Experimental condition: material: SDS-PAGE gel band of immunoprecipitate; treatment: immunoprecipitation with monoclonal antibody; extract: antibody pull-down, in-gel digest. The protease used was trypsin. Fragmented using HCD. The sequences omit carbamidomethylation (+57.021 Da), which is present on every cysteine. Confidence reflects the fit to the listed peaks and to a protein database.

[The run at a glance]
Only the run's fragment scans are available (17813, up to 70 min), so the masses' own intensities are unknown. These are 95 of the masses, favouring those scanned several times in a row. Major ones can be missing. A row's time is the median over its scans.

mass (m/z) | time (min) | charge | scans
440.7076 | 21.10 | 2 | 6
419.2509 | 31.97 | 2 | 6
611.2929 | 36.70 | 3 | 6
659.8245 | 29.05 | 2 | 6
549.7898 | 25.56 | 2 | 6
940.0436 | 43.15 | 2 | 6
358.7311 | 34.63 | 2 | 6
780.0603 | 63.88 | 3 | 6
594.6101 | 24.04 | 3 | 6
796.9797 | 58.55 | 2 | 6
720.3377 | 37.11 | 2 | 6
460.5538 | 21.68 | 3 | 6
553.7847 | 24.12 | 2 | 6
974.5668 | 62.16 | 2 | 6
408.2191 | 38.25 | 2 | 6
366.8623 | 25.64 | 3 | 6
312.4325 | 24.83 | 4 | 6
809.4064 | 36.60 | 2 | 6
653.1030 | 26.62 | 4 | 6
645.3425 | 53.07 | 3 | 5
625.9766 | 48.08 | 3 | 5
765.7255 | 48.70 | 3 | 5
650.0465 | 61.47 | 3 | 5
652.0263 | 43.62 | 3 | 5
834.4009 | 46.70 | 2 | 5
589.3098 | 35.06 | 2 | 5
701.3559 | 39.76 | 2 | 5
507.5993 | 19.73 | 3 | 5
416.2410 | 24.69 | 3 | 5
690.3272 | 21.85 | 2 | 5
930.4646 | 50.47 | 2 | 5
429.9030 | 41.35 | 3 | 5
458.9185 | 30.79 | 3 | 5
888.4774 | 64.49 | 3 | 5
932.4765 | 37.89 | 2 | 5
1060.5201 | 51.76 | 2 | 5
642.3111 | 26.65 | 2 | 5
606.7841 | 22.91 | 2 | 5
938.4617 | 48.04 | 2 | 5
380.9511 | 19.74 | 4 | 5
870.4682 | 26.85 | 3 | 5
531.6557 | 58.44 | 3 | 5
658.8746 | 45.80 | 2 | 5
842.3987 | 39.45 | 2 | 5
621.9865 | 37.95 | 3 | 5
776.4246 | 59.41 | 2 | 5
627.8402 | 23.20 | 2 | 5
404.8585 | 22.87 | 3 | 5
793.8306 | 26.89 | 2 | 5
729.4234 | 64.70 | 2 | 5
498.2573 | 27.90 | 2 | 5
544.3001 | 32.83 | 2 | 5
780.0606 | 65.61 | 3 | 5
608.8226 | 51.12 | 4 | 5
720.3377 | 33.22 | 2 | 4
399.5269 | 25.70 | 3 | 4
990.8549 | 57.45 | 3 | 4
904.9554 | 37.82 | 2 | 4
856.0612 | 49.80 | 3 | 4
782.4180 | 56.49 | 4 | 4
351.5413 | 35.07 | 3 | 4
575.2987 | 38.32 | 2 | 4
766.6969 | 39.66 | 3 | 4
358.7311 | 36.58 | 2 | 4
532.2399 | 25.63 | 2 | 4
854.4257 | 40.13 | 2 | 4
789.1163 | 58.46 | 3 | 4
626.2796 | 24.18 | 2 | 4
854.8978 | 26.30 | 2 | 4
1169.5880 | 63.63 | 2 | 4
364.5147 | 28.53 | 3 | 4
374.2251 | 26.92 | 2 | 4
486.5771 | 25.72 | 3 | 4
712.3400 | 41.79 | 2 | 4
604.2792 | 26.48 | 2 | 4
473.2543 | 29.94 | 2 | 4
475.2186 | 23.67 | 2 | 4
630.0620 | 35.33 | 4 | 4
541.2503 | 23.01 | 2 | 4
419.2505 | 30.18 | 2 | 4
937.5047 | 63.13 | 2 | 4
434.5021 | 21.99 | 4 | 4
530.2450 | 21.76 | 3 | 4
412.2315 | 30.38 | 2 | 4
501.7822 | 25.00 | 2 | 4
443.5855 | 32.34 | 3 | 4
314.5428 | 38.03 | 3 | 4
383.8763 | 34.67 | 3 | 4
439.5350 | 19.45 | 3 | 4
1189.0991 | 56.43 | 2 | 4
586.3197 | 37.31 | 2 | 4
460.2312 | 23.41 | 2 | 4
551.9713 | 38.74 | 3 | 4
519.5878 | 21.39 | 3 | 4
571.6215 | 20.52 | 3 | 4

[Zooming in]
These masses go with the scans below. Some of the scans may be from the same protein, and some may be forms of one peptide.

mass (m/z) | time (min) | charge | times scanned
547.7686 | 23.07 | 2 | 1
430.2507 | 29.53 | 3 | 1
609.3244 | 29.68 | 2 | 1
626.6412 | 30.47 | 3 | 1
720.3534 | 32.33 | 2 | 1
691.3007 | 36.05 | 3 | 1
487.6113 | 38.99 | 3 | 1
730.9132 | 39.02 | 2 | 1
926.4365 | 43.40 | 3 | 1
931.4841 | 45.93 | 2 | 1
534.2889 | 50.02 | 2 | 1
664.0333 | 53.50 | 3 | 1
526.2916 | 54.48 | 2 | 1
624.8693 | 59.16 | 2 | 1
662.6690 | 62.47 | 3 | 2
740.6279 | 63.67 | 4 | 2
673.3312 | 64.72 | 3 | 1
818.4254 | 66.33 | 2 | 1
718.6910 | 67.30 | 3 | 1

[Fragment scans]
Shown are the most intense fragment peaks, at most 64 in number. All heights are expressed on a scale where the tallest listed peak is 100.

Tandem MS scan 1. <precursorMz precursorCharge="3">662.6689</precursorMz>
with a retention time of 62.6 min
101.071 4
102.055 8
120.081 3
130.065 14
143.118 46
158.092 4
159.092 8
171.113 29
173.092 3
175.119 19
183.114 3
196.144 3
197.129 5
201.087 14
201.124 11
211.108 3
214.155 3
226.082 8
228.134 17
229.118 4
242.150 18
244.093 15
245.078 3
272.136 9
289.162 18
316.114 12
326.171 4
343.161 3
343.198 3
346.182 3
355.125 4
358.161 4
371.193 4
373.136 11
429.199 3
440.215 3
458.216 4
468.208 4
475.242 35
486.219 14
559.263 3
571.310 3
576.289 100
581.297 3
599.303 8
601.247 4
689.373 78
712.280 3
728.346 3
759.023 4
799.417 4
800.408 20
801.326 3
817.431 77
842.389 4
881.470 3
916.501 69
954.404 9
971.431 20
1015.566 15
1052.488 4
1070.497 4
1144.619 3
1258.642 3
Candidate peptides:
  GLAEDIENEVVQITWNR | secure, 99%
Source protein: 116 kDa U5 small nuclear ribonucleoprotein component (EFTUD2, Q15029, Homo sapiens)
Peaks accounted for: 101.071 [Imm-Q], 102.055 [Imm-E], 143.118 [a2], 158.092 [y1-NH3], 159.092 [Imm-W], 171.113 [b2], 173.092 [internal-AE-CO], 175.119 [y1], 201.087 [internal-AE], 201.124 [internal-DI-CO], 214.155 [a3], 226.082 [internal-EN-H2O], 228.134 [internal-VQ], 229.118 [internal-DI], 242.150 [b3], 244.093 [internal-EN], 245.078 [internal-ED], 272.136 [y2-NH3], 289.162 [y2], 316.114 [internal-AED], 343.161 [internal-NEV], 343.198 [a4], 355.125 [internal-ENE-H2O], 358.161 [internal-EDI], 371.193 [b4], 373.136 [internal-ENE], 429.199 [internal-LAED], 458.216 [y3-NH3], 468.208 [b5-H2O], 475.242 [y3], 486.219 [b5], 559.263 [y4-NH3], 571.310 [a6], 576.289 [y4], 581.297 [b6-H2O], 599.303 [b6], 689.373 [y5], 728.346 [b7], 799.417 [y6-H2O], 800.408 [y6-NH3], 817.431 [y6], 842.389 [b8], 916.501 [y7], 954.404 [b9-NH3], 971.431 [b9], 1015.566 [y8], 1052.488 [b10-H2O], 1070.497 [b10], 1144.619 [y9]

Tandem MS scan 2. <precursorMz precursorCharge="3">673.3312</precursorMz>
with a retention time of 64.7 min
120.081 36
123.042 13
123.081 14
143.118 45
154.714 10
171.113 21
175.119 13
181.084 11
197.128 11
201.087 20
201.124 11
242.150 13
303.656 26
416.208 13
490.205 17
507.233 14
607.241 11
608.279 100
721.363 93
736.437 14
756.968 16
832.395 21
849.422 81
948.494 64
Against scan 1, this peptide measures about 31.99 Da heavier. Recurring here: that scan's b2, b3 and y1. Shifted by that mass: scan 1's y3 to 507.233, y4 to 608.279, y5 to 721.363, y6 to 849.422, y7 to 948.494.
Candidate peptides:
  GLAEDIENEVVQITW(+31.99)NR | probable, 90%
Source protein: 116 kDa U5 small nuclear ribonucleoprotein component (EFTUD2, Q15029, Homo sapiens)
Peaks accounted for: 143.118 [a2], 171.113 [b2], 175.119 [y1], 201.087 [internal-AE], 242.150 [b3], 416.208 [y6-H2O(2+)], 490.205 [y3-NH3], 507.233 [y3], 608.279 [y4], 721.363 [y5], 832.395 [y6-NH3], 849.422 [y6], 948.494 [y7]

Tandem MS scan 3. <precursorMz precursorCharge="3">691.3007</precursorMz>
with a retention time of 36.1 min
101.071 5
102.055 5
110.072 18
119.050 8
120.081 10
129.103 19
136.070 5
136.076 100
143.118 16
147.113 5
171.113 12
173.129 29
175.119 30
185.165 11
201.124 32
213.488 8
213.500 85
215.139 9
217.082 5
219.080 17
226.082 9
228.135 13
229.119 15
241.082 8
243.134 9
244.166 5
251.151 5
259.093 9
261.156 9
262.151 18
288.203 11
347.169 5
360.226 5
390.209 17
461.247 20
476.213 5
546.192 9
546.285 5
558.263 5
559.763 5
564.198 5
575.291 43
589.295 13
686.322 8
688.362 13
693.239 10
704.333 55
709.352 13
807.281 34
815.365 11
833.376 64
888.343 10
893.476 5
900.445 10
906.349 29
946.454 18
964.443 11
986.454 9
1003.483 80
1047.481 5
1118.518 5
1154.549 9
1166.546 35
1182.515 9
Candidate peptides:
  M(+15.99)ATDEENVYGLEENAQSR | secure, 99%
Source protein: GTPase IMAP family member 1 (GIMAP1, Q8WWP7, Homo sapiens)
Peaks accounted for: 101.071 [Imm-Q], 102.055 [Imm-E], 136.076 [Imm-Y], 143.118 [internal-GL-CO], 171.113 [internal-GL], 175.119 [y1], 215.139 [internal-LE-CO], 217.082 [internal-TD], 219.080 [b2], 241.082 [internal-EE-H2O], 243.134 [internal-LE], 259.093 [internal-EE], 262.151 [y2], 390.209 [y3], 461.247 [y4], 546.192 [b5-H2O], 558.263 [y5-NH3], 564.198 [b5], 575.291 [y5], 686.322 [y6-H2O], 693.239 [b6], 704.333 [y6], 807.281 [b7], 815.365 [y7-H2O], 833.376 [y7], 888.343 [b8-H2O], 906.349 [b8], 946.454 [y8], 986.454 [y9-NH3], 1003.483 [y9], 1166.546 [y10]

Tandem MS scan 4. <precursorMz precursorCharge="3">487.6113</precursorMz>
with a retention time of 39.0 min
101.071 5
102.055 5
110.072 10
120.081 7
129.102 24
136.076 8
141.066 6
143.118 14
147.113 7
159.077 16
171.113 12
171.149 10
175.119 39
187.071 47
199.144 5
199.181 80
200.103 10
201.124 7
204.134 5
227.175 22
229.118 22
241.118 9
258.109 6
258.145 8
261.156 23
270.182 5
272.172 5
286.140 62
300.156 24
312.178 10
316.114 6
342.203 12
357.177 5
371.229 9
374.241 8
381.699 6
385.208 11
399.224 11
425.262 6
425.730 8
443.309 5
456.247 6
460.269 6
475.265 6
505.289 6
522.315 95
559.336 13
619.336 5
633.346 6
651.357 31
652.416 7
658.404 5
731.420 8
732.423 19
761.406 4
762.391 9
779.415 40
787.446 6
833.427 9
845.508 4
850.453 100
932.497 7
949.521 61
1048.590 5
Candidate peptides:
  ILDAVVAQEPLHR | secure, 99%
Source protein: 116 kDa U5 small nuclear ribonucleoprotein component (EFTUD2, Q15029, Homo sapiens)
Peaks accounted for: 101.071 [Imm-Q], 102.055 [Imm-E], 110.072 [Imm-H], 143.118 [internal-AV-CO], 159.077 [internal-DA-CO], 171.113 [internal-AV], 171.149 [internal-VV-CO], 175.119 [y1], 187.071 [internal-DA], 199.144 [internal-VV], 199.181 [a2], 200.103 [internal-AQ], 201.124 [internal-LD-CO], 227.175 [b2], 229.118 [internal-LD], 258.109 [internal-QE], 270.182 [internal-AVV], 286.140 [internal-DAV], 300.156 [internal-LDA], 312.178 [y2], 342.203 [b3], 381.699 [y6-NH3(2+)], 385.208 [internal-DAVV], 399.224 [internal-LDAV], 425.262 [y3], 425.730 [y7(2+)], 475.265 [y8(2+)], 505.289 [y4-NH3], 522.315 [y4], 633.346 [y5-H2O], 651.357 [y5], 761.406 [y6-H2O], 762.391 [y6-NH3], 779.415 [y6], 833.427 [y7-NH3], 850.453 [y7], 932.497 [y8-NH3], 949.521 [y8], 1048.590 [y9]

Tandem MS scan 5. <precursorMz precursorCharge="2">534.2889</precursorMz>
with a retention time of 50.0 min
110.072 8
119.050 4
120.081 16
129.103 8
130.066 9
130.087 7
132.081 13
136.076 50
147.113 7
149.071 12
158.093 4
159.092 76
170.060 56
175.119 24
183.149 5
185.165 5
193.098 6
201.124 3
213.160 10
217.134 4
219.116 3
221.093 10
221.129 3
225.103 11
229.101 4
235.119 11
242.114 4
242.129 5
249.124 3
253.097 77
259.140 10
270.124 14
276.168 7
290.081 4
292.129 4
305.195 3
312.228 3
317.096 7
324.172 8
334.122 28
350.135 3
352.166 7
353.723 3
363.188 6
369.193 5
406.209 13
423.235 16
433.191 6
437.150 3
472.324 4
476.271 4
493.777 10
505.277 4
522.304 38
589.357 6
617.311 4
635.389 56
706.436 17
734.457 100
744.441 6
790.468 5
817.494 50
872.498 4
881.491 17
Candidate peptides:
  WM(+15.99)VIVFTR | secure, 99%
Source protein: GTPase IMAP family member 1 (GIMAP1, Q8WWP7, Homo sapiens)
Peaks accounted for: 120.081 [Imm-F], 158.093 [y1-NH3], 159.092 [Imm-W], 175.119 [y1], 185.165 [internal-VI-CO], 213.160 [internal-VI], 221.129 [internal-FT-CO], 249.124 [internal-FT], 259.140 [y2-NH3], 270.124 [b2-CH4SO], 276.168 [y2], 312.228 [internal-VIV], 334.122 [b2], 369.193 [b3-CH4SO], 406.209 [y3-NH3], 423.235 [y3], 433.191 [b3], 505.277 [y4-NH3], 522.304 [y4], 635.389 [y5], 734.457 [y6], 817.494 [y7-CH4SO], 881.491 [y7]
Probable second peptide in the scan: CEFQDAYVLLSEK, charge 3, m/z 534.59; its peaks: 147.113 [y1], 290.081 [b2], 363.188 [y3], 437.150 [b3], 476.271 [y4], 589.357 [y5]

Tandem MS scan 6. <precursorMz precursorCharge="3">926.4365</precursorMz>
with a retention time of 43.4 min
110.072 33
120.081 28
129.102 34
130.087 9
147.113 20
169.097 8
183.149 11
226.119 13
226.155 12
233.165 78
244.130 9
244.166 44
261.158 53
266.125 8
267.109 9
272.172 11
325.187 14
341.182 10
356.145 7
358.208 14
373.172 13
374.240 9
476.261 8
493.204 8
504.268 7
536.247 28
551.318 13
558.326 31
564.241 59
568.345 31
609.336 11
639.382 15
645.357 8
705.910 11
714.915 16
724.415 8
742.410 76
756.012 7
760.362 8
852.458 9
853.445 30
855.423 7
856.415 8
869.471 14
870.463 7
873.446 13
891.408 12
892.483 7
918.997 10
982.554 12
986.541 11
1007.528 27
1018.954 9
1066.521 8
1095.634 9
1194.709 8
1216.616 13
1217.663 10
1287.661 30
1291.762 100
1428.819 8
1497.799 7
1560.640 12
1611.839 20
Candidate peptides:
  FIVDGWHEM(+15.99)DAENPLHQPSPSLNK | probable, 90%
Source protein: Hydroxyacyl-coenzyme A dehydrogenase, mitochondrial (HADH, Q16836, Homo sapiens)
Peaks accounted for: 110.072 [Imm-H], 120.081 [Imm-F], 129.102 [y1-H2O], 130.087 [y1-NH3], 147.113 [y1], 233.165 [a2], 244.130 [y2-NH3], 261.158 [b2], 325.187 [internal-NPL], 374.240 [y3], 476.261 [internal-PLHQ], 504.268 [y9(2+)], 558.326 [y5], 609.336 [y11(2+)], 645.357 [y6], 742.410 [y7], 852.458 [y8-H2O], 853.445 [y8-NH3], 855.423 [b7], 870.463 [y8], 1007.528 [y9], 1217.663 [y11], 1560.640 [b13]

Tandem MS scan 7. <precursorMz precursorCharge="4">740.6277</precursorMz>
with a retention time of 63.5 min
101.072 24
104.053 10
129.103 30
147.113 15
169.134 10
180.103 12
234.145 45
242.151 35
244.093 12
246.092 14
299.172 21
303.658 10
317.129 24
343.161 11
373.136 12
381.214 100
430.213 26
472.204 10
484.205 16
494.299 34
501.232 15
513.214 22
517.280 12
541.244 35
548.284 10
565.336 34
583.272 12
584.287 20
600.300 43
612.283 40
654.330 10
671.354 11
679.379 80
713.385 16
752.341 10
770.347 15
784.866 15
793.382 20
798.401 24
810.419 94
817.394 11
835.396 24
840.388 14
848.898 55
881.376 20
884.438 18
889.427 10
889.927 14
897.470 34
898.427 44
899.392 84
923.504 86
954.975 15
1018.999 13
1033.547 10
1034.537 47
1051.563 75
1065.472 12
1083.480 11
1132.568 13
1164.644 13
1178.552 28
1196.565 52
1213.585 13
Candidate peptides:
  LM(+15.99)DHVGTEPSIKEDQVIQLMNAIFSK | secure, 99%
Source protein: Dolichyl-diphosphooligosaccharide--protein glycosyltransferase subunit 2 (RPN2, P04844, Homo sapiens)
Peaks accounted for: 101.072 [Imm-Q], 104.053 [Imm-M], 129.103 [y1-H2O], 147.113 [y1], 234.145 [y2], 242.151 [internal-IQ], 244.093 [internal-DQ], 246.092 [internal-MN], 299.172 [internal-NAI], 317.129 [internal-MNA], 343.161 [internal-DQV], 373.136 [internal-EDQ], 381.214 [y3], 430.213 [internal-LMNA], 472.204 [internal-EDQV], 494.299 [y4], 501.232 [internal-KEDQ], 513.214 [b4], 517.280 [y9-H2O(2+)], 548.284 [b5-CH4SO], 565.336 [y5], 584.287 [a5], 612.283 [b5], 679.379 [y6], 752.341 [b7-H2O], 770.347 [b7], 784.866 [b14(2+)], 810.419 [y7], 835.396 [b8-CH4SO], 840.388 [b15-NH3(2+)], 848.898 [b15(2+)], 881.376 [b8-H2O], 889.427 [b16-H2O(2+)], 889.927 [b16-NH3(2+)], 898.427 [b16(2+)], 899.392 [b8], 923.504 [y8], 954.975 [b17(2+)], 1018.999 [b18(2+)], 1033.547 [y9-H2O], 1034.537 [y9-NH3], 1051.563 [y9], 1065.472 [b10-H2O], 1083.480 [b10], 1132.568 [b11-CH4SO], 1164.644 [y10], 1178.552 [b11-H2O], 1196.565 [b11]

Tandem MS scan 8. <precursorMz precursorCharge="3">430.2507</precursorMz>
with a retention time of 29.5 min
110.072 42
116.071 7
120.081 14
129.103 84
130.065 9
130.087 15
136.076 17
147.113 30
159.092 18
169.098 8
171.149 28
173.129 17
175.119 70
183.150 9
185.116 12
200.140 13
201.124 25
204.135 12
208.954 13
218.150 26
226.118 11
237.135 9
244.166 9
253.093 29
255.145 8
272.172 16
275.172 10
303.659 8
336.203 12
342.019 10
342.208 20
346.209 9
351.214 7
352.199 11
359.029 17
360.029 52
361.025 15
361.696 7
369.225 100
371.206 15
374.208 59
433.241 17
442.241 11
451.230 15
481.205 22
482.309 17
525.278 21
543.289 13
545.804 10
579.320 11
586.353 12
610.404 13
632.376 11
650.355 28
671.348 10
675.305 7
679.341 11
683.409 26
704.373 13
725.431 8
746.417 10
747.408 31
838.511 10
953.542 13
Candidate peptides:
  VVHDLDKLPPR | secure, 99%
Source protein: Mitochondrial inner membrane protein OXA1L (OXA1L, Q15070, Homo sapiens)
Peaks accounted for: 110.072 [Imm-H], 171.149 [a2], 175.119 [y1], 185.116 [y3(2+)], 226.118 [b4(2+)], 255.145 [y2-NH3], 272.172 [y2], 336.203 [b3], 351.214 [y3-H2O], 352.199 [y3-NH3], 369.225 [y3], 451.230 [b4], 481.205 [internal-HDLD], 482.309 [y4], 545.804 [y9(2+)], 610.404 [y5], 679.341 [b6], 725.431 [y6], 838.511 [y7], 953.542 [y8]

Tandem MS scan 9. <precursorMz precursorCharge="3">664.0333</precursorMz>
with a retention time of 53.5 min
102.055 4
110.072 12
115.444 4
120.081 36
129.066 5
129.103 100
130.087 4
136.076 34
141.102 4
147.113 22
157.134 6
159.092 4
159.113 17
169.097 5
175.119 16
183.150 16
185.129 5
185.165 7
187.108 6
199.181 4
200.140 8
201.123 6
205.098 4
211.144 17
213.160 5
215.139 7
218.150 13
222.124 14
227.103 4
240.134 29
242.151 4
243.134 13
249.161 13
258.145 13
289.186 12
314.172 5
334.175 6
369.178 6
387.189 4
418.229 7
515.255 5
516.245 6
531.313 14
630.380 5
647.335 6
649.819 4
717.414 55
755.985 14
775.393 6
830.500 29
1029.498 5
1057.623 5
Candidate peptides:
  EKEFGDKVNLLSVLEAAK | secure, 99%
Source protein: Peroxiredoxin-like 2A (PRXL2A, Q9BRX8, Homo sapiens)
Peaks accounted for: 102.055 [a1], 120.081 [Imm-F], 129.103 [y1-H2O], 130.087 [y1-NH3], 147.113 [y1], 159.113 [internal-SV-CO], 169.097 [internal-SV-H2O], 185.165 [internal-VL-CO], 187.108 [internal-SV], 200.140 [y2-H2O], 201.123 [y2-NH3], 205.098 [internal-FG], 213.160 [internal-VL], 215.139 [internal-LE-CO], 218.150 [y2], 240.134 [b2-H2O], 243.134 [internal-LE], 258.145 [b2], 289.186 [y3], 314.172 [internal-LEA], 369.178 [b3-H2O], 387.189 [b3], 418.229 [y4], 515.255 [b9-H2O(2+)], 516.245 [b4-H2O], 531.313 [y5], 630.380 [y6], 717.414 [y7], 830.500 [y8], 1029.498 [b9-H2O], 1057.623 [y10]

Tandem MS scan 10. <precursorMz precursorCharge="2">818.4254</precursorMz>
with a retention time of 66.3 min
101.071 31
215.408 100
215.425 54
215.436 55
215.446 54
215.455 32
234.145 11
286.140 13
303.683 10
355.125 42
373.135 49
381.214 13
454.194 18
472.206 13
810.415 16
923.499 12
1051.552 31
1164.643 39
Against scan 7, this peptide measures about 1323.65 Da lighter. Recurring here: scan 7's y2, y3, y7, y8, y9 and y10.
Candidate peptides:
  EDQVIQLMNAIFSK | secure, 99%
Source protein: Dolichyl-diphosphooligosaccharide--protein glycosyltransferase subunit 2 (RPN2, P04844, Homo sapiens)
Peaks accounted for: 101.071 [Imm-Q], 234.145 [y2], 355.125 [b3-H2O], 373.135 [b3], 381.214 [y3], 454.194 [b4-H2O], 472.206 [b4], 810.415 [y7], 923.499 [y8], 1051.552 [y9], 1164.643 [y10]

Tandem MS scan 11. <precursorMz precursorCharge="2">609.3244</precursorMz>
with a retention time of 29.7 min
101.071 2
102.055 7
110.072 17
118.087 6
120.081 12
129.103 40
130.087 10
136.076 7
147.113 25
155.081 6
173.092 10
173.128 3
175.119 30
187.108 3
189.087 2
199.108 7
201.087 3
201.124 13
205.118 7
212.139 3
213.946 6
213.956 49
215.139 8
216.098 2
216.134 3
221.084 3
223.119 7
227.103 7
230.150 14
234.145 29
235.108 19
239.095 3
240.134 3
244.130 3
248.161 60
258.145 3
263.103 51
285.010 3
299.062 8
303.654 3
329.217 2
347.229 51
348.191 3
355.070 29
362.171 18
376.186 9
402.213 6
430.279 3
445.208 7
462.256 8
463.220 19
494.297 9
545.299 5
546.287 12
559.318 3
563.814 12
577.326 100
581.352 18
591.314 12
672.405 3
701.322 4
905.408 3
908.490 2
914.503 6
Candidate peptides:
  M(+15.99)RNQLELAAR | probable, 90%
Source protein: Mitochondrial inner membrane protein OXA1L (OXA1L, Q15070, Homo sapiens)
Peaks accounted for: 101.071 [Imm-Q], 102.055 [Imm-E], 175.119 [y1], 430.279 [y4], 559.318 [y5], 577.326 [parent-CH4SO(2+)], 672.405 [y6], 914.503 [y8]

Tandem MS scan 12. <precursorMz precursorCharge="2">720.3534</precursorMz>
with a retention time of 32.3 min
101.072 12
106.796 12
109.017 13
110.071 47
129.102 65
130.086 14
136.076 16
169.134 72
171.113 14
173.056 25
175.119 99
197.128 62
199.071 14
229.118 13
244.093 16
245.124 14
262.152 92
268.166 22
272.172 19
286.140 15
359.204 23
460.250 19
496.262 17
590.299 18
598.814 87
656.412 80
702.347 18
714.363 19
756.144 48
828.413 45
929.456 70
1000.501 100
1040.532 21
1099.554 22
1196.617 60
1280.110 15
Candidate peptides:
  DGAPVATNAFHSPR | secure, 99%
Source protein: GPI-anchor transamidase component PIGS (PIGS, Q96S52, Homo sapiens)
Peaks accounted for: 110.071 [Imm-H], 169.134 [internal-PV-CO], 171.113 [internal-VA], 173.056 [b2], 175.119 [y1], 197.128 [internal-PV], 244.093 [b3], 268.166 [internal-APV], 272.172 [y2], 359.204 [y3], 496.262 [y4], 590.299 [y11-NH3(2+)], 598.814 [y11(2+)], 714.363 [y6], 828.413 [y7], 929.456 [y8], 1000.501 [y9], 1099.554 [y10], 1196.617 [y11]

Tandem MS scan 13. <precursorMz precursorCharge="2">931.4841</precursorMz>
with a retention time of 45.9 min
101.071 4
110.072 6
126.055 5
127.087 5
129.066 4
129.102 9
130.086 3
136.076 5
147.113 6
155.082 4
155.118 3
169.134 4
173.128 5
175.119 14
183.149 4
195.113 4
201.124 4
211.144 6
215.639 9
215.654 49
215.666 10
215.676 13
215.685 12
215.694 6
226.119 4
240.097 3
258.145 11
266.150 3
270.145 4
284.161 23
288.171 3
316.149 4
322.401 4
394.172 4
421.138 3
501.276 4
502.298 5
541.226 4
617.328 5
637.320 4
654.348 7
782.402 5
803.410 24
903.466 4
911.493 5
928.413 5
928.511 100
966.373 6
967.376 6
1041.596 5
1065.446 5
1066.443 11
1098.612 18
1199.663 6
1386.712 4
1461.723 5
Candidate peptides:
  LSTVDM(+15.99)TGIPTLDNLQK | secure, 99%
Source protein: Phosphatidylglycerophosphatase and protein-tyrosine phosphatase 1 (PTPMT1, Q8WUK0, Homo sapiens)
Peaks accounted for: 101.071 [Imm-Q], 129.102 [y1-H2O], 130.086 [y1-NH3], 147.113 [y1], 173.128 [a2], 183.149 [internal-IP-CO], 201.124 [b2], 211.144 [internal-IP], 258.145 [y2-NH3], 284.161 [b3-H2O], 316.149 [internal-TVD], 421.138 [internal-DM(+15.99)TG], 502.298 [y4], 617.328 [y5], 654.348 [internal-PTLDNL], 911.493 [y8-NH3], 928.511 [y8], 1041.596 [y9], 1098.612 [y10], 1199.663 [y11], 1461.723 [y13]

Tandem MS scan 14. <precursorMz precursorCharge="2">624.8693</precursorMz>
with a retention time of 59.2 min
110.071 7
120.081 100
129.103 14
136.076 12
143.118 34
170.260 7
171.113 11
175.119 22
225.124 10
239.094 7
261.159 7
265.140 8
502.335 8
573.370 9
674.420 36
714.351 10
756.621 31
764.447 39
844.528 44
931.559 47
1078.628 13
Candidate peptides:
  GLFSGLTATLLR | secure, 99%
Source protein: Mitochondrial glycine transporter (SLC25A38, Q96DW6, Homo sapiens)
Peaks accounted for: 120.081 [Imm-F], 143.118 [a2], 171.113 [b2], 175.119 [y1], 261.159 [internal-LF], 502.335 [y4], 573.370 [y5], 674.420 [y6], 844.528 [y8], 931.559 [y9], 1078.628 [y10]

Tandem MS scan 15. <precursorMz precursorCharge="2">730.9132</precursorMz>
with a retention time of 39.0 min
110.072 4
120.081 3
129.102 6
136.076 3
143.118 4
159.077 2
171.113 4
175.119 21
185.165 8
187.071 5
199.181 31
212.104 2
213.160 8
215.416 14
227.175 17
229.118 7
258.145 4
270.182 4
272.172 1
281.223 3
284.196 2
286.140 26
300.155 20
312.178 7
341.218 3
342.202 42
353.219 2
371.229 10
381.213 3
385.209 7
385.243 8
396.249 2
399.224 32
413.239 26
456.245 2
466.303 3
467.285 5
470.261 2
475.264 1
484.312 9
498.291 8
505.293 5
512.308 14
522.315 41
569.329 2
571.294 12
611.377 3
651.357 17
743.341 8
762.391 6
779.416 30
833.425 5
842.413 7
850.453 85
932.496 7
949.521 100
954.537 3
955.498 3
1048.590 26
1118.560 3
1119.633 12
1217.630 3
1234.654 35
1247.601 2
Same neutral mass as scan 4, in a different charge state and at about the same time. The peaks in common include that scan's y2, y4, y5, y6, y7, y8, y8(2+) and y9.
Candidate peptides:
  ILDAVVAQEPLHR | secure, 99%
Source protein: 116 kDa U5 small nuclear ribonucleoprotein component (EFTUD2, Q15029, Homo sapiens)
Peaks accounted for: 110.072 [Imm-H], 143.118 [internal-AV-CO], 159.077 [internal-DA-CO], 171.113 [internal-AV], 175.119 [y1], 187.071 [internal-DA], 199.181 [a2], 227.175 [b2], 229.118 [internal-LD], 270.182 [internal-AVV], 286.140 [internal-DAV], 300.155 [internal-LDA], 312.178 [y2], 341.218 [internal-AVVA], 342.202 [b3], 385.209 [internal-DAVV], 385.243 [a4], 399.224 [internal-LDAV], 413.239 [b4], 475.264 [y8(2+)], 484.312 [a5], 505.293 [y4-NH3], 512.308 [b5], 522.315 [y4], 611.377 [b6], 651.357 [y5], 762.391 [y6-NH3], 779.416 [y6], 833.425 [y7-NH3], 850.453 [y7], 932.496 [y8-NH3], 949.521 [y8], 1048.590 [y9], 1119.633 [y10], 1217.630 [y11-NH3], 1234.654 [y11]

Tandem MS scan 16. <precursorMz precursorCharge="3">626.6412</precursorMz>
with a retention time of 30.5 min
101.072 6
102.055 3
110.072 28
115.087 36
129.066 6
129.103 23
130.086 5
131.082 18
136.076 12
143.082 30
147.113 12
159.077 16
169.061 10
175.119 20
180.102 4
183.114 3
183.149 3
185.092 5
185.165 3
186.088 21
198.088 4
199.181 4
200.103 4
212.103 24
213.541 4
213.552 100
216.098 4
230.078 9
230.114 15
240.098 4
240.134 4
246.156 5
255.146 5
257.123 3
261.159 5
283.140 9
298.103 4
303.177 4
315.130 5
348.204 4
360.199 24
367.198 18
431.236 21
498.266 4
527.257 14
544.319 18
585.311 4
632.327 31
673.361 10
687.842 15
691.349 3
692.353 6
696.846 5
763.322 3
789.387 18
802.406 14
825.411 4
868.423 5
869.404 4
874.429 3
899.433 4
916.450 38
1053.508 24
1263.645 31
Candidate peptides:
  AASAGQEPLHNEELAGAGR | secure, 99%
Source protein: DDRGK domain-containing protein 1 (DDRGK1, Q96HY6, Homo sapiens)
Peaks accounted for: 101.072 [Imm-Q], 102.055 [Imm-E], 110.072 [Imm-H], 115.087 [a2], 129.066 [internal-AG], 131.082 [internal-AS-CO], 143.082 [b2], 159.077 [internal-AS], 175.119 [y1], 186.088 [internal-GQ], 198.088 [internal-SAG-H2O], 200.103 [internal-AGA], 212.103 [b3-H2O], 216.098 [internal-SAG], 230.114 [b3], 257.123 [internal-AGQ], 283.140 [b4-H2O], 303.177 [y3], 315.130 [internal-GQE], 348.204 [internal-PLH], 360.199 [y4], 431.236 [y5], 527.257 [y10(2+)], 544.319 [y6], 632.327 [y12(2+)], 673.361 [y7], 687.842 [y13-H2O(2+)], 696.846 [y13(2+)], 789.387 [y15(2+)], 802.406 [y8], 825.411 [b9], 868.423 [y17(2+)], 916.450 [y9], 1053.508 [y10], 1263.645 [y12]

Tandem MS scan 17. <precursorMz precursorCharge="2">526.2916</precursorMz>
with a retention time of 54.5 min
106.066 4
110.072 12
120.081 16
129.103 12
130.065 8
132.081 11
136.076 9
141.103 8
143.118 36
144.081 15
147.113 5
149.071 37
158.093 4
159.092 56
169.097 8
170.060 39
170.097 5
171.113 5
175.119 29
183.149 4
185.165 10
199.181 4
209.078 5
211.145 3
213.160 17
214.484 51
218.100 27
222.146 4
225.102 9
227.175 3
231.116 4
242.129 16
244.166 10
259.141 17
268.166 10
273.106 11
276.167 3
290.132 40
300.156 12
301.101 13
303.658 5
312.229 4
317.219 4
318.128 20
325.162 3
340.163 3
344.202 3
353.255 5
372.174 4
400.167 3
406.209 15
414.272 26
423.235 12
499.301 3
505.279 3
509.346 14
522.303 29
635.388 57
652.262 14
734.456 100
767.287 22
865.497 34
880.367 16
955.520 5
Compared with scan 5, this peptide measures about 15.99 Da lighter. The peaks in common include scan 5's y1, y2, y3, y4, y5 and y6. Moved by the same mass: scan 5's b2 to 318.128, y7 to 865.497.
Candidate peptides:
  WMVIVFTR | secure, 99%
Source protein: GTPase IMAP family member 1 (GIMAP1, Q8WWP7, Homo sapiens)
Peaks accounted for: 120.081 [Imm-F], 158.093 [y1-NH3], 159.092 [Imm-W], 175.119 [y1], 185.165 [internal-VI-CO], 213.160 [internal-VI], 231.116 [internal-MV], 259.141 [y2-NH3], 276.167 [y2], 290.132 [a2], 312.229 [internal-VIV], 318.128 [b2], 344.202 [internal-MVI], 406.209 [y3-NH3], 423.235 [y3], 505.279 [y4-NH3], 522.303 [y4], 635.388 [y5], 734.456 [y6], 865.497 [y7]

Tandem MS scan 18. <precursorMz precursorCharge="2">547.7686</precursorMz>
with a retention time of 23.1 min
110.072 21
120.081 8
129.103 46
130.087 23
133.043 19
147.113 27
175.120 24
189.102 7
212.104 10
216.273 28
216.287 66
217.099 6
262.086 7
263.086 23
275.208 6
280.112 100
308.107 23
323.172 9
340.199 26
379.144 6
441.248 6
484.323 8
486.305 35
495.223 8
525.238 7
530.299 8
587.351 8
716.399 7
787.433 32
Candidate peptides:
  CFAETPNKK | secure, 99%
Source protein: 116 kDa U5 small nuclear ribonucleoprotein component (EFTUD2, Q15029, Homo sapiens)
Peaks accounted for: 120.081 [Imm-F], 129.103 [y1-H2O], 130.087 [y1-NH3], 133.043 [a1], 147.113 [y1], 212.104 [internal-PN], 275.208 [y2], 280.112 [a2], 308.107 [b2], 340.199 [internal-PNK], 379.144 [b3], 441.248 [internal-TPNK], 486.305 [y4], 587.351 [y5], 716.399 [y6], 787.433 [y7]

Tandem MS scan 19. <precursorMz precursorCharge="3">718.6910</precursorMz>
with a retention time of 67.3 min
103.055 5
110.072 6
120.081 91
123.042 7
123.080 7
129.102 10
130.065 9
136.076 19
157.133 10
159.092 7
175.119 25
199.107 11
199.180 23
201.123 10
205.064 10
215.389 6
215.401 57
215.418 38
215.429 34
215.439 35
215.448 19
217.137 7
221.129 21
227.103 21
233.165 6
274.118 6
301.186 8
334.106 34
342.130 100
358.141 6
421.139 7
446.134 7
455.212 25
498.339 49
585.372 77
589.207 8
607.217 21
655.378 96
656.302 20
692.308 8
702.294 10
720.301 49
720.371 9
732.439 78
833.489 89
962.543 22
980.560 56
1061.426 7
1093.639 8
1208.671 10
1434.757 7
Candidate peptides:
  M(+15.99)GESWIPEDLFTFSPILR | secure, 99%
Source protein: Heme A synthase COX15 (COX15, Q7KZN9, Homo sapiens)
Peaks accounted for: 120.081 [Imm-F], 159.092 [Imm-W], 175.119 [y1], 199.107 [internal-PE-CO], 205.064 [b2], 227.103 [internal-PE], 274.118 [internal-SW], 334.106 [b3], 342.130 [internal-PED], 421.139 [b4], 455.212 [internal-IPED], 498.339 [y4], 585.372 [y5], 589.207 [b5-H2O], 607.217 [b5], 656.302 [b6-CH4SO], 692.308 [a6], 702.294 [b6-H2O], 720.301 [b6], 732.439 [y6], 833.489 [y7], 962.543 [y8-H2O], 980.560 [y8], 1061.426 [b9], 1093.639 [y9], 1208.671 [y10], 1434.757 [y12]

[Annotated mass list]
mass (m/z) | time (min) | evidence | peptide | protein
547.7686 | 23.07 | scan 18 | CFAETPNKK | EFTUD2
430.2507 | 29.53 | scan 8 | VVHDLDKLPPR | OXA1L
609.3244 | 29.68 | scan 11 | M(+15.99)RNQLELAAR | OXA1L
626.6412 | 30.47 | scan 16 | AASAGQEPLHNEELAGAGR | DDRGK1
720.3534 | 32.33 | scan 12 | DGAPVATNAFHSPR | PIGS
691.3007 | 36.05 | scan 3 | M(+15.99)ATDEENVYGLEENAQSR | GIMAP1
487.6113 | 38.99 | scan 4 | ILDAVVAQEPLHR | EFTUD2
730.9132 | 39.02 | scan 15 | ILDAVVAQEPLHR | EFTUD2
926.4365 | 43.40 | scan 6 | FIVDGWHEM(+15.99)DAENPLHQPSPSLNK | HADH
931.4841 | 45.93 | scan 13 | LSTVDM(+15.99)TGIPTLDNLQK | PTPMT1
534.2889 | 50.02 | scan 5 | WM(+15.99)VIVFTR | GIMAP1
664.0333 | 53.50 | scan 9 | EKEFGDKVNLLSVLEAAK | PRXL2A
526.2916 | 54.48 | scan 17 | WMVIVFTR | GIMAP1
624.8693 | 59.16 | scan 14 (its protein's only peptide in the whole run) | GLFSGLTATLLR | SLC25A38 (rests on one peptide)
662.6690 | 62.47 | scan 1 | GLAEDIENEVVQITWNR | EFTUD2
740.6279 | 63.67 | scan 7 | LM(+15.99)DHVGTEPSIKEDQVIQLMNAIFSK | RPN2
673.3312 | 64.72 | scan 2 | GLAEDIENEVVQITW(+31.99)NR | EFTUD2
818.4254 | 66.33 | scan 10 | EDQVIQLMNAIFSK | RPN2
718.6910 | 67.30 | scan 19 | M(+15.99)GESWIPEDLFTFSPILR | COX15

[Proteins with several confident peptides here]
- Scans 1, 2, 4, 15 and 18: 3 peptides of 116 kDa U5 small nuclear ribonucleoprotein component (EFTUD2, Q15029, Homo sapiens). These scans cover residues 674-682, 695-711 and 791-803 of its 972 residues.
- Scans 3, 5 and 17: 2 peptides of GTPase IMAP family member 1 (GIMAP1, Q8WWP7, Homo sapiens). These scans cover residues 6-23 and 146-153 of its 306 residues.
- Scans 7 and 10: 2 peptides of Dolichyl-diphosphooligosaccharide--protein glycosyltransferase subunit 2 (RPN2, P04844, Homo sapiens). These scans cover residues 218-243 of its 631 residues.
- Scans 8 and 11: 2 peptides of Mitochondrial inner membrane protein OXA1L (OXA1L, Q15070, Homo sapiens). These scans cover residues 348-358 and 385-394 of its 435 residues.